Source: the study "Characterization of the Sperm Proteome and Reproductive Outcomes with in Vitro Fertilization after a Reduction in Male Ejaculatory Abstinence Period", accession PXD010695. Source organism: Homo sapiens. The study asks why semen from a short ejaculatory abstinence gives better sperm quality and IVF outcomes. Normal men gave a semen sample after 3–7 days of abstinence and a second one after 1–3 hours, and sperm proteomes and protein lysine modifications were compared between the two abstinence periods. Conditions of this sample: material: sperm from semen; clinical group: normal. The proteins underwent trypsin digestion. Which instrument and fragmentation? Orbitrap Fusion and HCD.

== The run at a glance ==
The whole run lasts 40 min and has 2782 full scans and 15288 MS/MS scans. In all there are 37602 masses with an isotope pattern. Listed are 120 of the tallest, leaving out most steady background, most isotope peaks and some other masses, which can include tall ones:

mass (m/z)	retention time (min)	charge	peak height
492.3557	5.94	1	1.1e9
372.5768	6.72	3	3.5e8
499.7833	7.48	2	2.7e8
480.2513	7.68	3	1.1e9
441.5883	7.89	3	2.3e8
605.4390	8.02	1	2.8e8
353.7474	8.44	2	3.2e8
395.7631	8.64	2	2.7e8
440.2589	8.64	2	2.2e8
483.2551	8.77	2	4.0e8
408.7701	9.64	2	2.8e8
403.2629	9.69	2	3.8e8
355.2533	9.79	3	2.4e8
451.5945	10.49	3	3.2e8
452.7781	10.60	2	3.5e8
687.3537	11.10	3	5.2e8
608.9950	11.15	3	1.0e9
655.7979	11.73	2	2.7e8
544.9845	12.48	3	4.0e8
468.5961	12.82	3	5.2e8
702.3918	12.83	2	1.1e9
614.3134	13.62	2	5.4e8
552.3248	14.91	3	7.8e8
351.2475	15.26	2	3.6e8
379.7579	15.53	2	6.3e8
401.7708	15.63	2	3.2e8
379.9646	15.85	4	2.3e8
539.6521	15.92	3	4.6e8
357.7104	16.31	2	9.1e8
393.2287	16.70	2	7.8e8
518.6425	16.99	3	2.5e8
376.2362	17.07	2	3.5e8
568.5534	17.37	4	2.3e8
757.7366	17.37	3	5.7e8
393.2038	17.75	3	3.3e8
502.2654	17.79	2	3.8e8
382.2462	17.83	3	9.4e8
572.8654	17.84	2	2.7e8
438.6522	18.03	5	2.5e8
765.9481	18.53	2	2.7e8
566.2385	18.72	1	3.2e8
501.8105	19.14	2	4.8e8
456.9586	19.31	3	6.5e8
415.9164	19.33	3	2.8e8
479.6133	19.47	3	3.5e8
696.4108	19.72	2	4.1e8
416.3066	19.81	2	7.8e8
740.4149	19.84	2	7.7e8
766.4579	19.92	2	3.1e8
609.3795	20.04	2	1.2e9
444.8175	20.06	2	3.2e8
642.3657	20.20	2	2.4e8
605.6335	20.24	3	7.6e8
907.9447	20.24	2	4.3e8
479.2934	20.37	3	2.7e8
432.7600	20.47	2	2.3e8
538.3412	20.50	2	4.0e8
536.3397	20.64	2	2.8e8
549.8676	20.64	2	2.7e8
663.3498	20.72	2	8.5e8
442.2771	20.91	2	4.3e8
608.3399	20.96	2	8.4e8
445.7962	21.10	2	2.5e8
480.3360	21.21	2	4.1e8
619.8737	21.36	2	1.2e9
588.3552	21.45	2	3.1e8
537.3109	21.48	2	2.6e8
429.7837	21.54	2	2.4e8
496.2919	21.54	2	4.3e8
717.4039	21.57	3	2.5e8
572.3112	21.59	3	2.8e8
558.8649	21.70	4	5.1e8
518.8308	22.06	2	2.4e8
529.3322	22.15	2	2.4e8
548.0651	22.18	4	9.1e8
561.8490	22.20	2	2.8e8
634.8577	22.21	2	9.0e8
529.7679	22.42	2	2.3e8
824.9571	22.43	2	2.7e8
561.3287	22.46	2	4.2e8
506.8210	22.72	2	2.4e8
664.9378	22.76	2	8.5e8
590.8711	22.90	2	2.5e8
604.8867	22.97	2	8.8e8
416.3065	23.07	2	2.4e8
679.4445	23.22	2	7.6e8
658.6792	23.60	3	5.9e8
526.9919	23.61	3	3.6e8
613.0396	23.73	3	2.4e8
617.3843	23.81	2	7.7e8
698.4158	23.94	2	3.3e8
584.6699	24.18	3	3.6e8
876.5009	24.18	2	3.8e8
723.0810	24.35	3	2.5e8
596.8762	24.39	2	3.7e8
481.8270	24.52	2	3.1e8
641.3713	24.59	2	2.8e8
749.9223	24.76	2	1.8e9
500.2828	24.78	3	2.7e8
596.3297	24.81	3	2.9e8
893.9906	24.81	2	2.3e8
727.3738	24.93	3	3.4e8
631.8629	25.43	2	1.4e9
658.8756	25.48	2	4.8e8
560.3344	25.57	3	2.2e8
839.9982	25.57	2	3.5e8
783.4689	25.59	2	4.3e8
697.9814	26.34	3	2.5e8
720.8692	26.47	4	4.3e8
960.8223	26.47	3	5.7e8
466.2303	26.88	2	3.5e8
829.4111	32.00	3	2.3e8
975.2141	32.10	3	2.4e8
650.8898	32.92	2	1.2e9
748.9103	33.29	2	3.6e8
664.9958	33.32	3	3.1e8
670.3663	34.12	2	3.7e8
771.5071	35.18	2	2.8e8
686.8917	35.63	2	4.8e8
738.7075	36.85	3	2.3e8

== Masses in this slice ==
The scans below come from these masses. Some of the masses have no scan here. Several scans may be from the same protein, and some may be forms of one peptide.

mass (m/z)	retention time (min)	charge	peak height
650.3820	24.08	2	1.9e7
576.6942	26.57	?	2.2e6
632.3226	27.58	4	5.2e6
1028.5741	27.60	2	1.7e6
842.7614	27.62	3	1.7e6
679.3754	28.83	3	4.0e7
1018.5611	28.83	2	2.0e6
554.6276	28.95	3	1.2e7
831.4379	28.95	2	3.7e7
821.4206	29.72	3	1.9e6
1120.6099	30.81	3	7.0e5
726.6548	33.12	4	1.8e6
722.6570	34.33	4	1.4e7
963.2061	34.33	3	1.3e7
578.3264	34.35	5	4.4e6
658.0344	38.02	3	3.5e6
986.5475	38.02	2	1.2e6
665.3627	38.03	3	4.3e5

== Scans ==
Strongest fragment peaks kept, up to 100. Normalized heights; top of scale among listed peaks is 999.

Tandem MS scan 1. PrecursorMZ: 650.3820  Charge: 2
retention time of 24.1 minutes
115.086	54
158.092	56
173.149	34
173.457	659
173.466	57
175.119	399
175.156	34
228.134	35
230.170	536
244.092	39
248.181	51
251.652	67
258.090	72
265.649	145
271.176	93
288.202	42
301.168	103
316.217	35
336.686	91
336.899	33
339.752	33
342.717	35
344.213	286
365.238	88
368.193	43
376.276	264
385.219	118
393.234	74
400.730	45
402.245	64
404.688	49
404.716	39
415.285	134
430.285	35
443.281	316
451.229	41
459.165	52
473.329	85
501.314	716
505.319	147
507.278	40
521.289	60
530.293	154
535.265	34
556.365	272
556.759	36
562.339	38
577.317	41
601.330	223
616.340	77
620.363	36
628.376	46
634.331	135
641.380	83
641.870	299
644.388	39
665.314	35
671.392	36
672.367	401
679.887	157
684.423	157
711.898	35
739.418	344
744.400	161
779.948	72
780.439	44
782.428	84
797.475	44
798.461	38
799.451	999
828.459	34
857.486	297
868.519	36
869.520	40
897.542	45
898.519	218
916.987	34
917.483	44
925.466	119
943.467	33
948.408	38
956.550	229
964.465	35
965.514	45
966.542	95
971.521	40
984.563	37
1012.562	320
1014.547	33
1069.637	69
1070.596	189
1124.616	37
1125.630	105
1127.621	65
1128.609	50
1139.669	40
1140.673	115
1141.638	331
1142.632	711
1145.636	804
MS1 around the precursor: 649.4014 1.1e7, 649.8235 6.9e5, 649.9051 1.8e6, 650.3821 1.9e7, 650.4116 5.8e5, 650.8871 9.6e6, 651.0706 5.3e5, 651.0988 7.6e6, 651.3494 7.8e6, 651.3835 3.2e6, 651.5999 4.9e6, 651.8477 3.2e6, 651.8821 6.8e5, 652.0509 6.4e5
First choice: (tmt)-NVLQDVNLR (99%)
Peaks accounted for: b5 799.45 | y4 501.31 | cleaved tag 230.17 | y1 175.12 | b7 1012.56 | b2 443.28 | parent-NH3++ 641.87 | y7 857.49 | b1 344.21 | b3 556.37 | y8 956.55 | b6 898.52 | y6 744.40 | b4 684.42 | a2 415.29 | y3-NH3 385.22 | y2-NH3 271.18 | b5-NH3 782.43 | parent-H2O++ 641.38 | y5 616.34 | y3 402.25 | y1-NH3 158.09 | y2 288.20 | int(QD) 244.09 | a7 984.56 | a1 316.22 | int(NL) 228.13

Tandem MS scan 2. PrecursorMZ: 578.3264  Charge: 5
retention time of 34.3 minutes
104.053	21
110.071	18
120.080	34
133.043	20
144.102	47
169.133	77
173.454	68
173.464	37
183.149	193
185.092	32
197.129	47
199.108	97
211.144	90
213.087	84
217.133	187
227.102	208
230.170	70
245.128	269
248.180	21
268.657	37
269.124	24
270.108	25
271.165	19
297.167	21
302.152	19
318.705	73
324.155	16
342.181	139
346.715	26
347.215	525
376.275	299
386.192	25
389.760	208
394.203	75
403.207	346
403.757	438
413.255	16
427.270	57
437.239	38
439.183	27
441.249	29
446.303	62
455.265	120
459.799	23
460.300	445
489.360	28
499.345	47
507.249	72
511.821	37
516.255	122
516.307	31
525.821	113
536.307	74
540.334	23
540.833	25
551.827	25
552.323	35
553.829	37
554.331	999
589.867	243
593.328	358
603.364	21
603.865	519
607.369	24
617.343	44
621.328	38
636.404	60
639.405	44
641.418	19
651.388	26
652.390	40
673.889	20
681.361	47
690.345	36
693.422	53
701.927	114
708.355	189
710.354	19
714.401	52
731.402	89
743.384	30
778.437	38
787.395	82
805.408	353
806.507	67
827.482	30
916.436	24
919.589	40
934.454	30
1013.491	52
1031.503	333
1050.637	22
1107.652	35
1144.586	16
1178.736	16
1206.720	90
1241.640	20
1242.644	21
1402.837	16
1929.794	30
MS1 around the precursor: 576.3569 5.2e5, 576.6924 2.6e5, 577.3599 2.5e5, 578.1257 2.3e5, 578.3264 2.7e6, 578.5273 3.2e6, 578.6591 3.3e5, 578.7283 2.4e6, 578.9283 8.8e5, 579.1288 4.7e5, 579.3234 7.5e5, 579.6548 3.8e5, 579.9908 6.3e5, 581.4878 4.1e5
First choice: (tmt)-AVVHGILMGVPVPFPIPEPDGC(cam)K(tmt) (99%)
Peaks accounted for: b9++ 554.33 | b5++ 347.22 | b10++ 603.87 | b7++ 460.30 | b6++ 403.76 | y3 593.33 | y5 805.41 | y5++ 403.21 | y7 1031.50 | y1 376.28 | int(PF) 245.13 | int(PE) 227.10 | int(PI-CO) 183.15 | y4 708.36 | int(PF-CO) 217.13 | int(PFP) 342.18 | y7++ 516.26 | int(PFPI) 455.27 | b12++ 701.93 | b8++ 525.82 | int(PE-CO) 199.11 | b10 1206.72 | int(PI) 211.14 | int(PD) 213.09 | y5-H2O 787.40 | int(VP-CO) 169.13 | y5-H2O++ 394.20 | y2 536.31 | b4++ 318.71 | y7-H2O++ 507.25 | cleaved tag 230.17 | b6 806.51 | b4 636.40 | b5 693.42 | y7-H2O 1013.49 | b3 499.35 | int(PFPIPE) 681.36 | int(VP) 197.13 | b7 919.59 | b11++ 652.39 | int(PIPE) 437.24 | y9++ 621.33 | y2++ 268.66 | y4-H2O 690.35 | b9 1107.65 | imm F 120.08 | int(PD-CO) 185.09 | y11++ 743.38 | y6 934.45 | int(PVPF) 441.25 | int(PEPD) 439.18 | int(PVPFPI) 651.39 | int(PDG) 270.11 | y6-H2O 916.44 | b8 1050.64 | imm M 104.05 | y9 M+1 1242.64 | y3++ 297.17 | imm C(cam) 133.04 | y9 1241.64 | int(LMG) 302.15 | imm H 110.07 | int(PEP) 324.16 | b12 1402.84 | y8 1144.59 | a10 1178.74

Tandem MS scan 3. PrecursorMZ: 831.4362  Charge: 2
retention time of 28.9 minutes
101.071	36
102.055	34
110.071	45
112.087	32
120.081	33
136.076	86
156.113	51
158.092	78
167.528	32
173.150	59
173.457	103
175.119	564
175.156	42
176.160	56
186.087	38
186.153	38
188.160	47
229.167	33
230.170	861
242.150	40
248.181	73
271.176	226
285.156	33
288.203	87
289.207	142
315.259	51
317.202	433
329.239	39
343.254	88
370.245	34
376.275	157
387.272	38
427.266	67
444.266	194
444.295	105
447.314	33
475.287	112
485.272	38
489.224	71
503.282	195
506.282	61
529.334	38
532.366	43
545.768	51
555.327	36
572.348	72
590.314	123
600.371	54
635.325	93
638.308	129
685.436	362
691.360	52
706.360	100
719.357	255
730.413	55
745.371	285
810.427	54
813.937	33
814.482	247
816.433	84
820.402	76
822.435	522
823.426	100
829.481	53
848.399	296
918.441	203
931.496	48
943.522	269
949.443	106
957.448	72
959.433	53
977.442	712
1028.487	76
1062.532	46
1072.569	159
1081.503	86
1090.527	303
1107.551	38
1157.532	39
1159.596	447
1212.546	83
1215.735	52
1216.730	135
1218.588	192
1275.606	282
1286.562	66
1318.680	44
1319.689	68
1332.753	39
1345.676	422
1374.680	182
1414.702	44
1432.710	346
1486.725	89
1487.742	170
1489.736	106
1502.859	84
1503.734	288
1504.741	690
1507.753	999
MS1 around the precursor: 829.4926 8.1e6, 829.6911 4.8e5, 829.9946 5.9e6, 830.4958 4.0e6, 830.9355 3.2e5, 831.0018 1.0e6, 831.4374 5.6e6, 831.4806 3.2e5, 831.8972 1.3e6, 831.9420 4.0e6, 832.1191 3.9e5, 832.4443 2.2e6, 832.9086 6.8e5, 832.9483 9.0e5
First choice: (tmt)-SWSEEELQGVLR (99%)
Peaks accounted for: cleaved tag 230.17 | b6 977.44 | y1 175.12 | parent-H2O++ 822.44 | y10 1159.60 | b1 317.20 | y11 1345.68 | y6 685.44 | b7 1090.53 | b5 848.40 | b9 1275.61 | y8 943.52 | b4 719.36 | y7 814.48 | y2-NH3 271.18 | b2 503.28 | b8 1218.59 | b10 1374.68 | y9 1072.57 | a1 289.21 | b3 590.31 | a2 475.29 | a6 949.44 | y4 444.30 | y2 288.20 | y1-NH3 158.09 | a5 820.40 | y5 572.35 | y4-NH3 427.27 | b6-H2O 959.43 | a4 691.36 | a7 1062.53 | int(LQ) 242.15 | int(QG) 186.09 | b2-H2O 485.27 | y3 387.27 | imm Q 101.07 | y5-NH3 555.33 | y3-NH3 370.25 | imm E 102.06 | int(QGV) 285.16 | imm R-NH3 112.09

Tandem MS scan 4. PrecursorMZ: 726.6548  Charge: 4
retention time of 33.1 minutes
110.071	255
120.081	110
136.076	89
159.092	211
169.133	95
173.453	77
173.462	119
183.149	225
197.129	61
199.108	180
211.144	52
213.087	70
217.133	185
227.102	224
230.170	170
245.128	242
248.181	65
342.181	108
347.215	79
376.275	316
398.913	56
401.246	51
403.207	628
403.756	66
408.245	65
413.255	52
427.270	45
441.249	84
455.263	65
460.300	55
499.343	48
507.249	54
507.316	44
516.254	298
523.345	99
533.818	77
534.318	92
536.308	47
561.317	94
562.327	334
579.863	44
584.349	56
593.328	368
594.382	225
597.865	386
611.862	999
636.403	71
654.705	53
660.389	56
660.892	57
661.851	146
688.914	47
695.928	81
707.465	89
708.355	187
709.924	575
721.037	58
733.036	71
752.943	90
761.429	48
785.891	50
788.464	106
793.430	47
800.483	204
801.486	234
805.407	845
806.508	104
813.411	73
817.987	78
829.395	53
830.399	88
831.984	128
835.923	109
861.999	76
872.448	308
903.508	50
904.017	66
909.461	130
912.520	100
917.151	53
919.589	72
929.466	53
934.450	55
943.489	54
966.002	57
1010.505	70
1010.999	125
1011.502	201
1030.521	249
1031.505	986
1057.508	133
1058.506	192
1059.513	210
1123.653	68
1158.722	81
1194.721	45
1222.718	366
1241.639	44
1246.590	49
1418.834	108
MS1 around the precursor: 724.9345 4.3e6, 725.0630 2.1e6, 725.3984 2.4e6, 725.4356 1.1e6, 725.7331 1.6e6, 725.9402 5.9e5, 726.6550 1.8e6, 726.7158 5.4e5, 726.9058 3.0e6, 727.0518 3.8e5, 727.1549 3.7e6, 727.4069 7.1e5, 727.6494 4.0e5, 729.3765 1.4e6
Relative to scan 2, the neutral mass is about 15.99 Da heavier. The peaks in common include scan 2's y3, y4, y5, y5++, y6, y7, y7++ and y9. Shifted by that mass, divided by the ion's charge: that scan's b8++ to 533.82, b9 to 1123.65, b9++ to 562.33, b10 to 1222.72, b10++ to 611.86.
First choice: (tmt)-AVVHGILM(ox)GVPVPFPIPEPDGC(cam)K(tmt) (99%)
Peaks accounted for: b10++ 611.86 | y7 1031.51 | y5 805.41 | y5++ 403.21 | b12++ 709.92 | y3 593.33 | b10 1222.72 | b9++ 562.33 | y1 376.28 | y7++ 516.25 | imm H 110.07 | int(PF) 245.13 | int(PI-CO) 183.15 | int(PE) 227.10 | y4 708.36 | int(PF-CO) 217.13 | int(PE-CO) 199.11 | cleaved tag 230.17 | b14++ 831.98 | imm F 120.08 | b12 1418.83 | int(PFP) 342.18 | b6 806.51 | int(VP-CO) 169.13 | b8++ M+1 534.32 | int(PVPF) 441.25 | b10-CH4SO 1158.72 | b5++ 347.22 | b8++ 533.82 | b7 919.59 | b4 636.40 | int(PD) 213.09 | b9 1123.65 | b6++ 403.76 | int(PFPI) 455.26 | int(VP) 197.13 | b11++ M+1 660.89 | b11++ 660.39 | b7++ 460.30 | y6 934.45 | y7-H2O++ 507.25 | int(PI) 211.14 | b3 499.34 | y2 536.31 | a10 1194.72 | y9 1241.64

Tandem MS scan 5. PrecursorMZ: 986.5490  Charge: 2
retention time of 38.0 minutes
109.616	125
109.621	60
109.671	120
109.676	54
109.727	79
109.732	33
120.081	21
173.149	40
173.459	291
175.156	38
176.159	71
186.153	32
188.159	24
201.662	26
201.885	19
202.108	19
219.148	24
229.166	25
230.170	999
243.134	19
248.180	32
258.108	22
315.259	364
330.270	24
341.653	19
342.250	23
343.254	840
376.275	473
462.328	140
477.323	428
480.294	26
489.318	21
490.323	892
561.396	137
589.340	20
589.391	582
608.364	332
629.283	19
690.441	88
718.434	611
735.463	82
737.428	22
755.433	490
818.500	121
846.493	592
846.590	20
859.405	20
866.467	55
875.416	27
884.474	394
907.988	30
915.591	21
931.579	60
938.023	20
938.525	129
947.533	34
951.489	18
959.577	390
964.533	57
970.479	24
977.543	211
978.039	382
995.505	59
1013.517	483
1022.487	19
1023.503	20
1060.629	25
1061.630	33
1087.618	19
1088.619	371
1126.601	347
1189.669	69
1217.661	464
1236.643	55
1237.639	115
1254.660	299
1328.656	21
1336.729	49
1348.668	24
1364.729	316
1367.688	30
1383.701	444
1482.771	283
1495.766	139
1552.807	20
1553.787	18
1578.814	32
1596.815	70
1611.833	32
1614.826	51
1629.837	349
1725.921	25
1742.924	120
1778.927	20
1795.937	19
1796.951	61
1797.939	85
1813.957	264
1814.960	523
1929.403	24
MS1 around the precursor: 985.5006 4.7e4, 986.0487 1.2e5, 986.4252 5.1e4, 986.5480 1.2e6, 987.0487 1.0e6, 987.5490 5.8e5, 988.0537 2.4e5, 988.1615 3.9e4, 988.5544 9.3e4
First choice: (tmt)-LFVEQLEEFMTK(tmt) (99%)
Peaks accounted for: cleaved tag 230.17 | b2 490.32 | b1 343.25 | b4 718.43 | b5 846.49 | b3 589.39 | y4 755.43 | y6 1013.52 | y1 376.28 | b8 1217.66 | y9 1383.70 | y2 477.32 | y5 884.47 | b6 959.58 | parent-NH3++ 978.04 | b7 1088.62 | a1 315.26 | y11 1629.84 | y7 1126.60 | y3 608.36 | b9 1364.73 | y8 1254.66 | y10 1482.77 | parent-H2O++ 977.54 | a2 462.33 | b10 1495.77 | a3 561.40 | a5 818.50 | y8-NH3 1237.64 | a4 690.44 | b11 1596.82 | a8 1189.67 | a6 931.58 | y6-H2O 995.51 | y8-H2O 1236.64 | y5-H2O 866.47 | a9 1336.73 | y11-H2O 1611.83 | b11-H2O 1578.81 | a7 1060.63 | y4-H2O 737.43 | int(EQ) 258.11 | imm F 120.08 | int(LE) 243.13

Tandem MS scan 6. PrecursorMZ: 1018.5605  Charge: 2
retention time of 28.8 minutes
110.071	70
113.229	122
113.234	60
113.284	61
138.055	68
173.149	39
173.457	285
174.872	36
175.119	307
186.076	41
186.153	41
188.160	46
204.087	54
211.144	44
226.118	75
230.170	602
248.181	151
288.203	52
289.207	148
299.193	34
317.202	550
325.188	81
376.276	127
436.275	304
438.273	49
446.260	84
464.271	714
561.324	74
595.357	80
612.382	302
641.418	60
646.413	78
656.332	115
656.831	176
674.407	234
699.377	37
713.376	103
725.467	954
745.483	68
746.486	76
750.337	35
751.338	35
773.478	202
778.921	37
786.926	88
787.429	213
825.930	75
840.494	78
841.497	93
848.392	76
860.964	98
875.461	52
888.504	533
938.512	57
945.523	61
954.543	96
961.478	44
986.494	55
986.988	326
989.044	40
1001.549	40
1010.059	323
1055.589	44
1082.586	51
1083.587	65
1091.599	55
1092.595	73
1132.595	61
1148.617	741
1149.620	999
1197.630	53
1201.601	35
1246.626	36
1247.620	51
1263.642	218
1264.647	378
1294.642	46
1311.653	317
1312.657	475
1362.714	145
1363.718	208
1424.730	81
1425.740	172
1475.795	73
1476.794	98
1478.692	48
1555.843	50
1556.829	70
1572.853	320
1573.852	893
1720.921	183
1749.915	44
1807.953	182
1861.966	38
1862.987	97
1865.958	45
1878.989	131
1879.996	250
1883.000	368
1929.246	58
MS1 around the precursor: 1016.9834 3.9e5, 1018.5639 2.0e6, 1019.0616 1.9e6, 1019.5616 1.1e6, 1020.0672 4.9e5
First choice: (tmt)-SFPLVDGHNDLPQVLR (99%)
Peaks accounted for: y10 M+1 1149.62 | y6 725.47 | y10 1148.62 | b2 464.27 | cleaved tag 230.17 | b1 317.20 | b6 888.50 | b10 M+1 1312.66 | y14 1572.85 | b10 1311.65 | y1 175.12 | a2 436.28 | y5 612.38 | b4 674.41 | y11 1263.64 | y12 M+1 1363.72 | b5 773.48 | b10++ M+1 656.83 | a1 289.21 | y12 1362.71 | b10++ 656.33 | y13 M+1 1476.79 | y8 954.54 | y14++ 786.93 | b2-H2O 446.26 | b11 1424.73 | int(PQV) 325.19 | y5-NH3 595.36 | a4 646.41 | y7 840.49 | int(PQ) 226.12 | b3 561.32 | y13 1475.80 | y9 M+1 1092.60 | imm H 110.07 | a5 745.48 | b8 M+1 1083.59 | b7 945.52 | y9 1091.60 | y2 288.20 | b8 1082.59 | y11-NH3 M+1 1247.62 | int(LPQV) 438.27 | int(PL) 211.14 | y11-NH3 1246.63

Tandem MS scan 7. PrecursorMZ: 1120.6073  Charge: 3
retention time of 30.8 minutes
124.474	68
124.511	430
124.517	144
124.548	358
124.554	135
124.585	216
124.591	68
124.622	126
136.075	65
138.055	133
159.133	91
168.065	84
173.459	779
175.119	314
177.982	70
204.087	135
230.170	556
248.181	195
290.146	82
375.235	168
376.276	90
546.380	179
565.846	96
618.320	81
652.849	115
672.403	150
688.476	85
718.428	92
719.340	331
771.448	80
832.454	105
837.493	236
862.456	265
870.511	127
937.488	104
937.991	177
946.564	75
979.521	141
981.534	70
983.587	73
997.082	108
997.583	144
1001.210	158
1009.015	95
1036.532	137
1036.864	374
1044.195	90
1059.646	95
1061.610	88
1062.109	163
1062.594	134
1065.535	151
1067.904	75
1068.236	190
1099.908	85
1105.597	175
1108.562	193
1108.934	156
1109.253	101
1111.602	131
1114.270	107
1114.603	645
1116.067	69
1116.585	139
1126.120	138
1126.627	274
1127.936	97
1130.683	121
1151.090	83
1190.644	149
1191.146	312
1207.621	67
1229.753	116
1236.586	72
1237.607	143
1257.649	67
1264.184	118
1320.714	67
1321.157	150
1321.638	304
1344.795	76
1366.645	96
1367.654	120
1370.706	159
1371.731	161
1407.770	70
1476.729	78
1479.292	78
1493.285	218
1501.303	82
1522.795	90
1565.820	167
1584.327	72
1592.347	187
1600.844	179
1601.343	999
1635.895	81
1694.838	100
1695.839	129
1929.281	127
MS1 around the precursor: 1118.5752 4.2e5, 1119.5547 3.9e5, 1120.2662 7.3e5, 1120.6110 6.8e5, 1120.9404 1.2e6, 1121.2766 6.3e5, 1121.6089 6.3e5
First choice: (tmt)-EK(tmt)ETLAVNYEK(tmt)EEEFLTNELSR with an M+1 precursor (99%)
Peaks accounted for: parent-NH3+++ 1114.60 | cleaved tag 230.17 | y1 175.12 | b14++ M+1 1191.15 | b13++ M+1 1126.63 | y12++ 862.46 | y9 1108.56 | y3 375.24 | b12++ M+1 1062.11 | y15++ 1065.54 | b8++ 672.40 | b14++ 1190.64 | b11++ M+1 997.58 | y10 1237.61 | y8 979.52 | b13++ 1126.12 | b6 1130.68 | y11 M+1 1367.65 | b15++ 1264.18 | b7 1229.75 | b11++ 997.08 | parent-H2O+++ 1114.27 | y7 832.45 | y11 1366.65 | b6++ 565.85 | b5 1059.65 | b12++ 1061.61 | a2 688.48 | y5 618.32 | b10 1635.90 | b4 946.56 | b21-NH3++ 1584.33 | b16++ 1320.71 | y19++ 1257.65 | imm Y 136.08

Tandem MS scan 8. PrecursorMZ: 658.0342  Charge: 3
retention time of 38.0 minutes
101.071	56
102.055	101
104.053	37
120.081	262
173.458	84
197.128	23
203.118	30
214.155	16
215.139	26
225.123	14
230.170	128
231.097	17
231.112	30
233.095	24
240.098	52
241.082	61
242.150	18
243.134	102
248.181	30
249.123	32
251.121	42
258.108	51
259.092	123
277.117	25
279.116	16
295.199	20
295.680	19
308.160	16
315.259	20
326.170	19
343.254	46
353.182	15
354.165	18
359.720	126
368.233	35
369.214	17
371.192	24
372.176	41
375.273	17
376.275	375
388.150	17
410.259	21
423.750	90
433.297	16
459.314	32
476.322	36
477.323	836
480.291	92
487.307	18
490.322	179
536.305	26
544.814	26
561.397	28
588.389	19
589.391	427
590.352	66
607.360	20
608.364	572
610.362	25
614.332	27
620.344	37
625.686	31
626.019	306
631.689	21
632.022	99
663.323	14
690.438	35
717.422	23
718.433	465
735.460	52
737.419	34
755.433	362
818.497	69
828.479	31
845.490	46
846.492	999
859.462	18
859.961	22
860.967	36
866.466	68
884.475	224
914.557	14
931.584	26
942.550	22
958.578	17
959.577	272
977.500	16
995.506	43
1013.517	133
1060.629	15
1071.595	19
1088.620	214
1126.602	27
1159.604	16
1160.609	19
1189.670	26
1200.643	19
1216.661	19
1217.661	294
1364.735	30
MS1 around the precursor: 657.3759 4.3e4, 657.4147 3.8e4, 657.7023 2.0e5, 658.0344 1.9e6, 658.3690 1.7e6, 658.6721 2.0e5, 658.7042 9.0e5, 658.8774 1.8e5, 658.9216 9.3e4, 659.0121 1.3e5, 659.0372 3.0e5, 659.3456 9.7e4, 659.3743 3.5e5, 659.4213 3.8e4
Same neutral mass as scan 5, in a different charge state and at about the same time. Shared peaks include scan 5's b9, y1, y2, y3, y4, y5, y6 and y7.
First choice: (tmt)-LFVEQLEEFMTK(tmt) (99%)
Peaks accounted for: b5 846.49 | y2 477.32 | y3 608.36 | b4 718.43 | b3 589.39 | y1 376.28 | y4 755.43 | b8 1217.66 | b6 959.58 | imm F 120.08 | y5 884.48 | b7 1088.62 | b2 490.32 | y6 1013.52 | cleaved tag 230.17 | int(EE) 259.09 | int(LE) 243.13 | imm E 102.06 | a5 818.50 | y5-H2O 866.47 | y3-H2O 590.35 | int(EE-H2O) 241.08 | imm Q 101.07 | int(EQ-H2O) 240.10 | int(EQ) 258.11 | b1 343.25 | y6-H2O 995.51 | int(FM-CO) 251.12 | int(LEE) 372.18 | imm M 104.05 | a4 690.44 | y4-H2O 737.42 | y2-H2O 459.31 | int(EF-CO) 249.12 | b5-H2O 828.48 | b9 1364.74 | a3 561.40 | y7 1126.60 | int(LE-CO) 215.14 | a8 1189.67 | a6 931.58 | int(EF) 277.12 | int(EQL) 371.19 | int(MT) 233.10 | b6-NH3 942.55 | a1 315.26 | b7-NH3 1071.60 | y3-H2O++ 295.68 | b8-NH3 1200.64 | int(LEE-H2O) 354.17 | int(QL) 242.15 | y4-H2O++ 369.21 | int(EE-CO) 231.10 | int(QL-CO) 214.16 | int(FM) 279.12 | int(EQL-H2O) 353.18 | a7 1060.63 | int(LE-H2O) 225.12

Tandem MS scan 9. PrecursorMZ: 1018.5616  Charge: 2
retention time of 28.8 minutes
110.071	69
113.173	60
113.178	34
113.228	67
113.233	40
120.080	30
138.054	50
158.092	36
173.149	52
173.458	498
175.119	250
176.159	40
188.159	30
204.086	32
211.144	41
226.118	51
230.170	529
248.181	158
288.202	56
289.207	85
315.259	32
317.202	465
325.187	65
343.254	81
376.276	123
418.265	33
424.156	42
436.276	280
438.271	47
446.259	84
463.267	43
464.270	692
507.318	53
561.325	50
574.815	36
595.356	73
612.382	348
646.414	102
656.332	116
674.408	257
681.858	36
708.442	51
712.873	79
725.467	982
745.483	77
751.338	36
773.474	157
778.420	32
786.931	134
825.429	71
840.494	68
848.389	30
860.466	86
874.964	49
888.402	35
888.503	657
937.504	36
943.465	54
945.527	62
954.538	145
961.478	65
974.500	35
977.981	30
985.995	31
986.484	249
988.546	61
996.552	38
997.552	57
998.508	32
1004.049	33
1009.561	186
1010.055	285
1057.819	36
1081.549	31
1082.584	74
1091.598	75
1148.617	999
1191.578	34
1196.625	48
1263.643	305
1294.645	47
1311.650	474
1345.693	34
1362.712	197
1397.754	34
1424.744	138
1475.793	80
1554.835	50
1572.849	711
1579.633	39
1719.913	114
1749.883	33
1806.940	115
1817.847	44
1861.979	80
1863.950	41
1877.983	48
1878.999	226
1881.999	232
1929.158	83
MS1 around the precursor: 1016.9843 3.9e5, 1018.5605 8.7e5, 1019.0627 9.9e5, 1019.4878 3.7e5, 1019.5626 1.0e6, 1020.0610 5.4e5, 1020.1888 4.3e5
The same precursor as scan 6 and at about the same time. Shared peaks include scan 6's y8, y9, y10, y11, y12, y13, y14 and y14++.
First choice: (tmt)-SFPLVDGHNDLPQVLR (99%)
Peaks accounted for: y10 1148.62 | y6 725.47 | y14 1572.85 | b2 464.27 | b6 888.50 | cleaved tag 230.17 | b10 1311.65 | b1 317.20 | y5 612.38 | y11 1263.64 | parent-NH3++ 1010.06 | a2 436.28 | b4 674.41 | y1 175.12 | y12 1362.71 | parent-H2O++ 1009.56 | b5 773.47 | y8 954.54 | b11 1424.74 | y14++ 786.93 | b10++ 656.33 | y15 1719.91 | a4 646.41 | y15++ 860.47 | a1 289.21 | b2-H2O 446.26 | y13 1475.79 | b11++ 712.87 | a5 745.48 | y9 1091.60 | b8 1082.58 | y5-NH3 595.36 | b13++ 825.43 | imm H 110.07 | y7 840.49 | int(PQV) 325.19 | b7 945.53 | y2 288.20 | y6-NH3 708.44 | int(PQ) 226.12 | b3 561.33 | y14-H2O 1554.84 | b14++ 874.96 | b9 1196.63 | int(LPQV) 438.27 | int(DGHN) 424.16 | int(PL) 211.14 | y8-NH3 937.50 | y12++ 681.86 | y1-NH3 158.09 | y10++ 574.82 | y12-NH3 1345.69 | y14-NH3++ 778.42 | imm F 120.08

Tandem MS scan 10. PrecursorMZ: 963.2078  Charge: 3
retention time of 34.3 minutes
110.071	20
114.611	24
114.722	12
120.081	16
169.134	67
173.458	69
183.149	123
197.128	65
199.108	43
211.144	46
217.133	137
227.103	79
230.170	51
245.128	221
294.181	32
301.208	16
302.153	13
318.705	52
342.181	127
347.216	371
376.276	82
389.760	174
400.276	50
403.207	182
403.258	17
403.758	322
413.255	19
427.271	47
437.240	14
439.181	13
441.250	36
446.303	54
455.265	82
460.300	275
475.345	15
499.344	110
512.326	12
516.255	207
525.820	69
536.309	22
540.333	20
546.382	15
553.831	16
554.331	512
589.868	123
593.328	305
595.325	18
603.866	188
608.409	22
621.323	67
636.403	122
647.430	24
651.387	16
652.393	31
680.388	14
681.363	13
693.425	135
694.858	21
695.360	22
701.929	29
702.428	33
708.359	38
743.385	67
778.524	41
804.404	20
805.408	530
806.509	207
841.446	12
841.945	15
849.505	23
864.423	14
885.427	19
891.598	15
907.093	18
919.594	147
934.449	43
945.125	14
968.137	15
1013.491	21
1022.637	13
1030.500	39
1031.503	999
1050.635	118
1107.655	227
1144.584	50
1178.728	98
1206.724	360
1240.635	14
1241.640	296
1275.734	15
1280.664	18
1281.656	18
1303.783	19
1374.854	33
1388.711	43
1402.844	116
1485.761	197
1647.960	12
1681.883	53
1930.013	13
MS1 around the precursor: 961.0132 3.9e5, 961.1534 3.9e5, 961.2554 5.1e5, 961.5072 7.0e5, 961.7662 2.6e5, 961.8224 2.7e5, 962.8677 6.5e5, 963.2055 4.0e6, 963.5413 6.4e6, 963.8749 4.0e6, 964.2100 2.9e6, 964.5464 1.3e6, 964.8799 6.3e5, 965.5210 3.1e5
Same neutral mass as scan 2, at another charge and at about the same time. The peaks in common include scan 2's y5++, y6, y7, y7++, y8, y9, y9++ and y11++.
First choice: (tmt)-AVVHGILMGVPVPFPIPEPDGC(cam)K(tmt) (99%)
Peaks accounted for: y7 1031.50 | y5 805.41 | b9++ 554.33 | b5++ 347.22 | b10 1206.72 | b6++ 403.76 | y3 593.33 | y9 1241.64 | b7++ 460.30 | b9 1107.66 | int(PF) 245.13 | y7++ 516.26 | b6 806.51 | y11 1485.76 | b10++ 603.87 | y5++ 403.21 | b7 919.59 | int(PF-CO) 217.13 | b5 693.43 | int(PFP) 342.18 | int(PI-CO) 183.15 | b4 636.40 | b8 1050.64 | b12 1402.84 | b3 499.34 | a10 1178.73 | y1 376.28 | int(PFPI) 455.27 | int(PE) 227.10 | b8++ 525.82 | y9++ 621.32 | y11++ 743.39 | int(VP-CO) 169.13 | int(VP) 197.13 | y13 1681.88 | b4++ 318.71 | cleaved tag 230.17 | b2 400.28 | y8 1144.58 | int(PI) 211.14 | int(PE-CO) 199.11 | y10 1388.71 | y6 934.45 | y4 708.36 | int(PVPF) 441.25 | b12++ M+1 702.43 | a12 1374.85 | int(PVP) 294.18 | b11++ 652.39 | b12++ 701.93 | y2 536.31 | y10++ M+1 695.36 | a4 608.41 | y7-H2O 1013.49 | y10++ 694.86 | imm H 110.07 | b11 1303.78 | b1 301.21 | int(PVPFPI) 651.39 | imm F 120.08 | a7 891.60 | y13++ M+1 841.95 | int(PIPE) 437.24 | a8 1022.64 | int(PFPIPE) 681.36 | int(PEPD) 439.18 | int(LMG) 302.15 | y13++ 841.45

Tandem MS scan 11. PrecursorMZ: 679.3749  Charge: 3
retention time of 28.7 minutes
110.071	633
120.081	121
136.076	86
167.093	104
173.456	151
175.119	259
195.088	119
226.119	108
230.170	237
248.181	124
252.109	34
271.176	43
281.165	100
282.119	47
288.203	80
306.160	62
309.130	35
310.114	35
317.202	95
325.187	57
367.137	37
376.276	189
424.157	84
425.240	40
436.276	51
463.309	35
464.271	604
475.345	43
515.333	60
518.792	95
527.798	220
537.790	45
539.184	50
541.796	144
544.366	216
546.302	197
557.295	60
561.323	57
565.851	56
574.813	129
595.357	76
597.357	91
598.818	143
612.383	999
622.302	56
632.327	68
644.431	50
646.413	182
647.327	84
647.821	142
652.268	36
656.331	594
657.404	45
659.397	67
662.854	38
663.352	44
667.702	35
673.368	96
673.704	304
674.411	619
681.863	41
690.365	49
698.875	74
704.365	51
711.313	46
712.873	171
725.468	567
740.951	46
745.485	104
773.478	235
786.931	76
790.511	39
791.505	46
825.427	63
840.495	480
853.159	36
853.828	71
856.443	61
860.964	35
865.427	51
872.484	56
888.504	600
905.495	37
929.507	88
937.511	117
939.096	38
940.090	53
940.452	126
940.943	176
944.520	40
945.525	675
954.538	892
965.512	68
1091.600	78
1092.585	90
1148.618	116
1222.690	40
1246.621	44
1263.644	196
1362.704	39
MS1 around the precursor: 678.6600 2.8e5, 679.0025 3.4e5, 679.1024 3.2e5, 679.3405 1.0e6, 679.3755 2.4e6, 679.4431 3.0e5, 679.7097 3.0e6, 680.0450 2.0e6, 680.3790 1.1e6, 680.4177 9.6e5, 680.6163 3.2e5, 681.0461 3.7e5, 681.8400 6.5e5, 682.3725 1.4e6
Same neutral mass as scan 6, in a different charge state and at about the same time. Shared peaks include scan 6's y6, y7, y8, y9, y10, y11, y12 and y14++.
First choice: (tmt)-SFPLVDGHNDLPQVLR (99%)
Peaks accounted for: y5 612.38 | y8 954.54 | b7 945.53 | imm H 110.07 | b4 674.41 | b2 464.27 | b6 888.50 | b10++ 656.33 | y6 725.47 | y7 840.50 | parent-NH3+++ 673.70 | y1 175.12 | cleaved tag 230.17 | b5 773.48 | y9++ 546.30 | y11 1263.64 | a4 646.41 | b11++ 712.87 | b8++ 541.80 | b9++ 598.82 | b10-NH3++ 647.82 | y10++ 574.81 | imm F 120.08 | int(GH) 195.09 | y8-NH3 937.51 | y10 1148.62 | int(PQ) 226.12 | a5 745.49 | int(GH-CO) 167.09 | parent-H2O+++ 673.37 | b1 317.20 | b10-H2O++ 647.33 | int(DGHN) 424.16 | y2 288.20 | y9 1091.60 | y14++ 786.93 | y5-NH3 595.36 | y11++ 632.33 | b13++ 825.43 | y4 515.33 | int(PQV) 325.19 | b3 561.32 | b11-NH3++ 704.37 | a2 436.28 | y9-NH3++ 537.79 | y11-NH3 1246.62 | y2-NH3 271.18 | y12++ 681.86 | int(PLVD) 425.24 | y12 1362.70 | int(HND) 367.14 | int(DGH) 310.11 | int(GHN) 309.13 | int(HN) 252.11

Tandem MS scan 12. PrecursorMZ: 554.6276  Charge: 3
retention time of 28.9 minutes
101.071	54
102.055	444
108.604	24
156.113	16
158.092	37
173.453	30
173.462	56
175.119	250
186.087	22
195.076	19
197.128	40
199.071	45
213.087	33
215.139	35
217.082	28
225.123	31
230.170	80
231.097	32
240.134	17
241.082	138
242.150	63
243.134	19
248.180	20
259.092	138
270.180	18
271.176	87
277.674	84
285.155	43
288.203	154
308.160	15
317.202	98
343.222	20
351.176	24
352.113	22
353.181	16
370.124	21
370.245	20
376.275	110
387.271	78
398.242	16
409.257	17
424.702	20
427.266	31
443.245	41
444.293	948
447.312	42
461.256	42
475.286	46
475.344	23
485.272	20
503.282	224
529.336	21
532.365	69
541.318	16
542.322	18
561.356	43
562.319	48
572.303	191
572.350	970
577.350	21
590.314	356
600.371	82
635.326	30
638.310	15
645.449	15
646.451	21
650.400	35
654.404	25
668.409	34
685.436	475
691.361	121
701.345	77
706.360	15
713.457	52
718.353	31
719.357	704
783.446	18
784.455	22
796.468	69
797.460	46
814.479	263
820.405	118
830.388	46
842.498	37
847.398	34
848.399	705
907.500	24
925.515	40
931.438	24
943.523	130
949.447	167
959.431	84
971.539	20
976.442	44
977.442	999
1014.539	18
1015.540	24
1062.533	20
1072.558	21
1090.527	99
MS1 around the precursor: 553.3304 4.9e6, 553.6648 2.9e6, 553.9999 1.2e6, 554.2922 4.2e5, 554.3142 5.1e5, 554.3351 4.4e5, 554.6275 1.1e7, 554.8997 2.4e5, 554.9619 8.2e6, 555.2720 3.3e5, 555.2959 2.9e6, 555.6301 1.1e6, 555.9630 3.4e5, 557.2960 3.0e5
Same neutral mass as scan 3, in a different charge state and at about the same time. Recurring here: scan 3's y2, y3, y4, y5, y6, y7, y8 and y9.
First choice: (tmt)-SWSEEELQGVLR (99%)
Peaks accounted for: b6 977.44 | y5 572.35 | y4 444.29 | b5 848.40 | b4 719.36 | y6 685.44 | imm E 102.06 | b3 590.31 | y7 814.48 | y1 175.12 | b2 503.28 | b3-H2O 572.30 | a6 949.45 | y2 288.20 | int(EE-H2O) 241.08 | int(EE) 259.09 | y8 943.52 | a4 691.36 | a5 820.41 | b7 1090.53 | b1 317.20 | y2-NH3 271.18 | b6-H2O 959.43 | cleaved tag 230.17 | y3 387.27 | b4-H2O 701.35 | y7-H2O 796.47 | int(LQ) 242.15 | imm Q 101.07 | a3 562.32 | a2 475.29 | b5-H2O 830.39 | int(SE-H2O) 199.07 | int(QGV) 285.16 | y8-H2O 925.52 | y1-NH3 158.09 | int(EL-CO) 215.14 | y6-NH3 668.41 | int(EE-CO) 231.10 | y4-NH3 427.27 | int(EL-H2O) 225.12 | int(SE) 217.08 | int(QG) 186.09 | y9 1072.56 | b2-H2O 485.27 | y3-NH3 370.25 | y6++ 343.22 | a7 1062.53 | int(EL) 243.13 | int(GVL) 270.18 | int(LQGV) 398.24
Further peaks fit a co-eluting peptide: (tmt)-VDPLETELGVK(tmt) [z=3] - y1 376.28 | y2 475.34 | y3 532.37 | b3 541.32 | y4 645.45 | b4 654.40 | b5 783.45

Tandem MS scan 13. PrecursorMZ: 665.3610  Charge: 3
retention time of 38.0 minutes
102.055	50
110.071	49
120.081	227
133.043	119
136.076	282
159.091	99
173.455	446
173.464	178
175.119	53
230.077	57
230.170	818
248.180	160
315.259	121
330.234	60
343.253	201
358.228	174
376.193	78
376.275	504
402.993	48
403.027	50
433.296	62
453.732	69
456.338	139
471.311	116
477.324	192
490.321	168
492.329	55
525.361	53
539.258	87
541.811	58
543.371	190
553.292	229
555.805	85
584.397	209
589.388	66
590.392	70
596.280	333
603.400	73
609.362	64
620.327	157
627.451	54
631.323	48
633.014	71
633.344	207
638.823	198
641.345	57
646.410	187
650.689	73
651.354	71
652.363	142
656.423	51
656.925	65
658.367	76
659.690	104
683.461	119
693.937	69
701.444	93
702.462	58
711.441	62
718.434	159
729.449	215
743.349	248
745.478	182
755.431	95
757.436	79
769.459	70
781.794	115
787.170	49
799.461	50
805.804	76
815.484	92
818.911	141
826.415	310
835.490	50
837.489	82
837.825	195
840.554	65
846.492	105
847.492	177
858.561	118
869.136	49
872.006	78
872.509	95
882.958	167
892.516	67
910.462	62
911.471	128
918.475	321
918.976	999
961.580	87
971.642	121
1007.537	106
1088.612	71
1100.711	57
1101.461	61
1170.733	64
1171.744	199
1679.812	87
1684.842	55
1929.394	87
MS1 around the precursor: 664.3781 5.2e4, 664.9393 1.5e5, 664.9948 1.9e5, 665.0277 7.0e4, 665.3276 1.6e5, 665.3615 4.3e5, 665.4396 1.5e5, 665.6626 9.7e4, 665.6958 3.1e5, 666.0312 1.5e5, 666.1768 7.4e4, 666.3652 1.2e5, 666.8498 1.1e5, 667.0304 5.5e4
Against scan 5, the neutral mass is about 21.98 Da heavier. The peaks in common include scan 5's b2, b3, b4, b5, b7, y1, y2 and y4.
First choice: (tmt)-LFVEQLEEFMTK(tmt) + a sodium ion in place of a proton (+21.982 Da) (site open) (90%)
Peaks accounted for: cleaved tag 230.17 | y1 376.28 | y11++ 826.42 | imm F 120.08 | b1 343.25 | y8++ 638.82 | y2 477.32 | b2 490.32 | b4 718.43 | a1 315.26 | b5 846.49 | parent-NH3+++ 659.69 | y4 755.43 | b7 1088.61 | y5++ 453.73 | b3 589.39 | imm E 102.06

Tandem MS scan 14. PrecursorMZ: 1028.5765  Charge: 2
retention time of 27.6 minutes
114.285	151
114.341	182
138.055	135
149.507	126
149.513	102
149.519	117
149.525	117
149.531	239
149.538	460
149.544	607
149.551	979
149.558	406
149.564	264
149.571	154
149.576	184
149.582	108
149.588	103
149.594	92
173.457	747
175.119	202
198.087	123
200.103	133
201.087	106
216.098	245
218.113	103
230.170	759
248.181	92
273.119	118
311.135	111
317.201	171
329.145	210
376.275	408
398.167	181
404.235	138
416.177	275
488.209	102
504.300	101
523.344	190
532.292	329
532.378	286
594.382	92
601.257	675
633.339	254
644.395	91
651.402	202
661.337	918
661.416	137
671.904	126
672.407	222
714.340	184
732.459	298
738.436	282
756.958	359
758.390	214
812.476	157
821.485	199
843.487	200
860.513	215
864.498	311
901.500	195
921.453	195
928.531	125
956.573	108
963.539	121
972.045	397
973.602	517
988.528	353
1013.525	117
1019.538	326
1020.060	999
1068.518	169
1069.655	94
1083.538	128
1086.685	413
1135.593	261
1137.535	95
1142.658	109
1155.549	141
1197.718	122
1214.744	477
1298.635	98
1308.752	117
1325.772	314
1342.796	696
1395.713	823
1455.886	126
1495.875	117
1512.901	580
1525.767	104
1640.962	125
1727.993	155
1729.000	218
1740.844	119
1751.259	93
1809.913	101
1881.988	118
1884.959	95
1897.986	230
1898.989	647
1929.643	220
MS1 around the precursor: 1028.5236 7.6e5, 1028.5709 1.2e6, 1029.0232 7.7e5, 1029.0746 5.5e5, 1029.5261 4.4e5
First choice: (ac)-ASQSQGIQQLLQAEK(tmt)R (99%)
Peaks accounted for: parent-NH3++ 1020.06 | b13 1395.71 | cleaved tag 230.17 | y9 1342.80 | b6 601.26 | y11 1512.90 | y6 973.60 | y8 1214.74 | y7 1086.69 | y15++ 972.05 | y11++ 756.96 | y9-NH3 1325.77 | y13++ 864.50 | y4 732.46 | y2 532.38 | b4 416.18 | int(SQ) 216.10 | y13 M+1 1729.00 | y5 860.51 | b3 329.15 | y1 175.12 | y5-NH3 843.49 | b7 714.34 | b4-H2O 398.17 | y12-NH3++ 812.48 | y13 1727.99 | y3 661.42 | int(QA) 200.10 | b10 1083.54 | y9++ 671.90 | y10 1455.89 | y12 1640.96 | y14++ 928.53 | int(SQ-H2O) 198.09 | y8-NH3 1197.72 | y15-NH3++ 963.54 | int(SQG) 273.12 | y11-NH3 1495.88 | b3-H2O 311.14 | y6-NH3 956.57 | b2 201.09 | y7-NH3 1069.66 | y3-NH3 644.40

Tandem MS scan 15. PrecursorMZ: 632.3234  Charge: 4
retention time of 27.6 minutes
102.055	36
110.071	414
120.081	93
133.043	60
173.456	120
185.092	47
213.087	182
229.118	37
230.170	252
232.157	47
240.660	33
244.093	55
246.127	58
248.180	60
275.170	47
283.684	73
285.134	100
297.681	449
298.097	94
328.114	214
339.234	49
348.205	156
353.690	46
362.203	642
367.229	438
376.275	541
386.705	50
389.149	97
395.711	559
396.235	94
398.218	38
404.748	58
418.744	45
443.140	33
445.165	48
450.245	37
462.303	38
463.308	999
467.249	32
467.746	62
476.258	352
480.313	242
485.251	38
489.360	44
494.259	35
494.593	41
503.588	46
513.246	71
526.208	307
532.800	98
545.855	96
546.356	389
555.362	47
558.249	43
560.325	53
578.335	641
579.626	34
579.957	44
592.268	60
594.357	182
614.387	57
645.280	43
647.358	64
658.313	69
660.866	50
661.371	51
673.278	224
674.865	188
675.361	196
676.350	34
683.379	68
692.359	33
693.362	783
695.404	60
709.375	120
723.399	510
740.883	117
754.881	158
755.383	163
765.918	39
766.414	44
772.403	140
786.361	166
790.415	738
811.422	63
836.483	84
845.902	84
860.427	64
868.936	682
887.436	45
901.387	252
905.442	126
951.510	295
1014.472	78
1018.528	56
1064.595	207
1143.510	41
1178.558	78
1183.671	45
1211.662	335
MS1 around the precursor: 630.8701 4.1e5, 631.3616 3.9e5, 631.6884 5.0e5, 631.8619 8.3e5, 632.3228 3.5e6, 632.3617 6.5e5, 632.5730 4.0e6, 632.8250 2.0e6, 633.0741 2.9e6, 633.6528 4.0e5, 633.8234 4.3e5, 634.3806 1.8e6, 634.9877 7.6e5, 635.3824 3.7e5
First choice: (tmt)-HLNEIDLFHC(cam)IDPN(deam)DSK(tmt) (99%)
Peaks accounted for: y2 463.31 | y4 693.36 | y5 790.42 | b12++ 868.94 | b4++ 362.20 | y3 578.34 | y5++ 395.71 | y1 376.28 | b4 723.40 | b3++ 297.68 | b1 367.23 | imm H 110.07 | b6++ 476.26 | b8 1211.66 | int(HC(cam)ID) 526.21 | b6 951.51 | cleaved tag 230.17 | b2 480.31 | int(DPN(deam)) 328.11 | b7 1064.60 | b9++ M+1 675.36 | b9++ 674.87 | b3 594.36 | int(DP) 213.09 | b10++ M+1 755.38 | b10++ 754.88 | y5-H2O 772.40 | y6 905.44 | int(FH) 285.13 | b7++ 532.80 | int(C(cam)ID) 389.15 | int(HC(cam)) 298.10 | imm F 120.08 | b5 836.48 | y12++ 845.90 | y8 1178.56 | int(DLFH) 513.25 | y9++ 658.31 | b12-NH3++ 860.43 | b11++ 811.42 | b6-NH3++ 467.75 | imm C(cam) 133.04 | a4 695.40 | y7 1018.53 | int(NE) 244.09 | y3-H2O 560.33 | y5-H2O++ 386.71 | a1 339.23 | int(FHC(cam)) 445.17 | int(DP-CO) 185.09 | y2++ 232.16 | b10+++ 503.59 | b4-NH3++ 353.69 | a8 1183.67 | b5++ 418.74 | y6-H2O 887.44 | b12+++ M+1 579.96 | int(LFHC(cam)) 558.25 | b2-H2O 462.30 | int(LFH) 398.22 | int(ID) 229.12 | b9+++ 450.25 | imm E 102.06 | b12+++ 579.63 | b2++ 240.66 | int(DPN(deam)D) 443.14 | b6-H2O++ 467.25

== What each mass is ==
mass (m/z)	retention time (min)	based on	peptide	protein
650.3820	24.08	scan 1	(tmt)-NVLQDVNLR	DPEP3
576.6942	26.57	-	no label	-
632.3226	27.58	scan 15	(tmt)-HLNEIDLFHC(cam)IDPN(deam)DSK(tmt)	PTGES3
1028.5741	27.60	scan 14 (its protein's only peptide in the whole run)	(ac)-ASQSQGIQQLLQAEK(tmt)R	ATP6V1G1 (or a close relative) (rests on one peptide)
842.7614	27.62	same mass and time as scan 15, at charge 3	(tmt)-HLNEIDLFHC(cam)IDPN(deam)DSK(tmt)	PTGES3
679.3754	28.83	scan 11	(tmt)-SFPLVDGHNDLPQVLR	DPEP3
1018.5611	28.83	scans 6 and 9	(tmt)-SFPLVDGHNDLPQVLR	DPEP3
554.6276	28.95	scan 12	(tmt)-SWSEEELQGVLR	DPEP3
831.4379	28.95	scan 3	(tmt)-SWSEEELQGVLR	DPEP3
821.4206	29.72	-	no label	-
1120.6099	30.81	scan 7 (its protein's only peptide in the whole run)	(tmt)-EK(tmt)ETLAVNYEK(tmt)EEEFLTNELSR with an M+1 precursor	CCDC6 (rests on one peptide)
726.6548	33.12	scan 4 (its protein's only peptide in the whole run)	(tmt)-AVVHGILM(ox)GVPVPFPIPEPDGC(cam)K(tmt)	NPC2 (rests on one peptide)
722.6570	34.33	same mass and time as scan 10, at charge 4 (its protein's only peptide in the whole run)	(tmt)-AVVHGILMGVPVPFPIPEPDGC(cam)K(tmt)	NPC2 (rests on one peptide)
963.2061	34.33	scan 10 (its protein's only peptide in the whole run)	(tmt)-AVVHGILMGVPVPFPIPEPDGC(cam)K(tmt)	NPC2 (rests on one peptide)
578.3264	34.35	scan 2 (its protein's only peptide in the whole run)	(tmt)-AVVHGILMGVPVPFPIPEPDGC(cam)K(tmt)	NPC2 (rests on one peptide)
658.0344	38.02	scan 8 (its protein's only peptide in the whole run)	(tmt)-LFVEQLEEFMTK(tmt)	COG3 (rests on one peptide)
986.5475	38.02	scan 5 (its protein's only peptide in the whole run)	(tmt)-LFVEQLEEFMTK(tmt)	COG3 (rests on one peptide)
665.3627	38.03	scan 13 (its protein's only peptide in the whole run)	(tmt)-LFVEQLEEFMTK(tmt), carrying a sodium ion in place of a proton (+21.982 Da) at an undetermined site	COG3 (rests on one peptide)

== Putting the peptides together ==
- Scans 1, 3, 6, 9, 11 and 12: 3 peptides of Dipeptidase 3 (DPEP3, Q9H4B8). These scans cover residues 90-105, 110-118 and 387-398 of its 488 residues.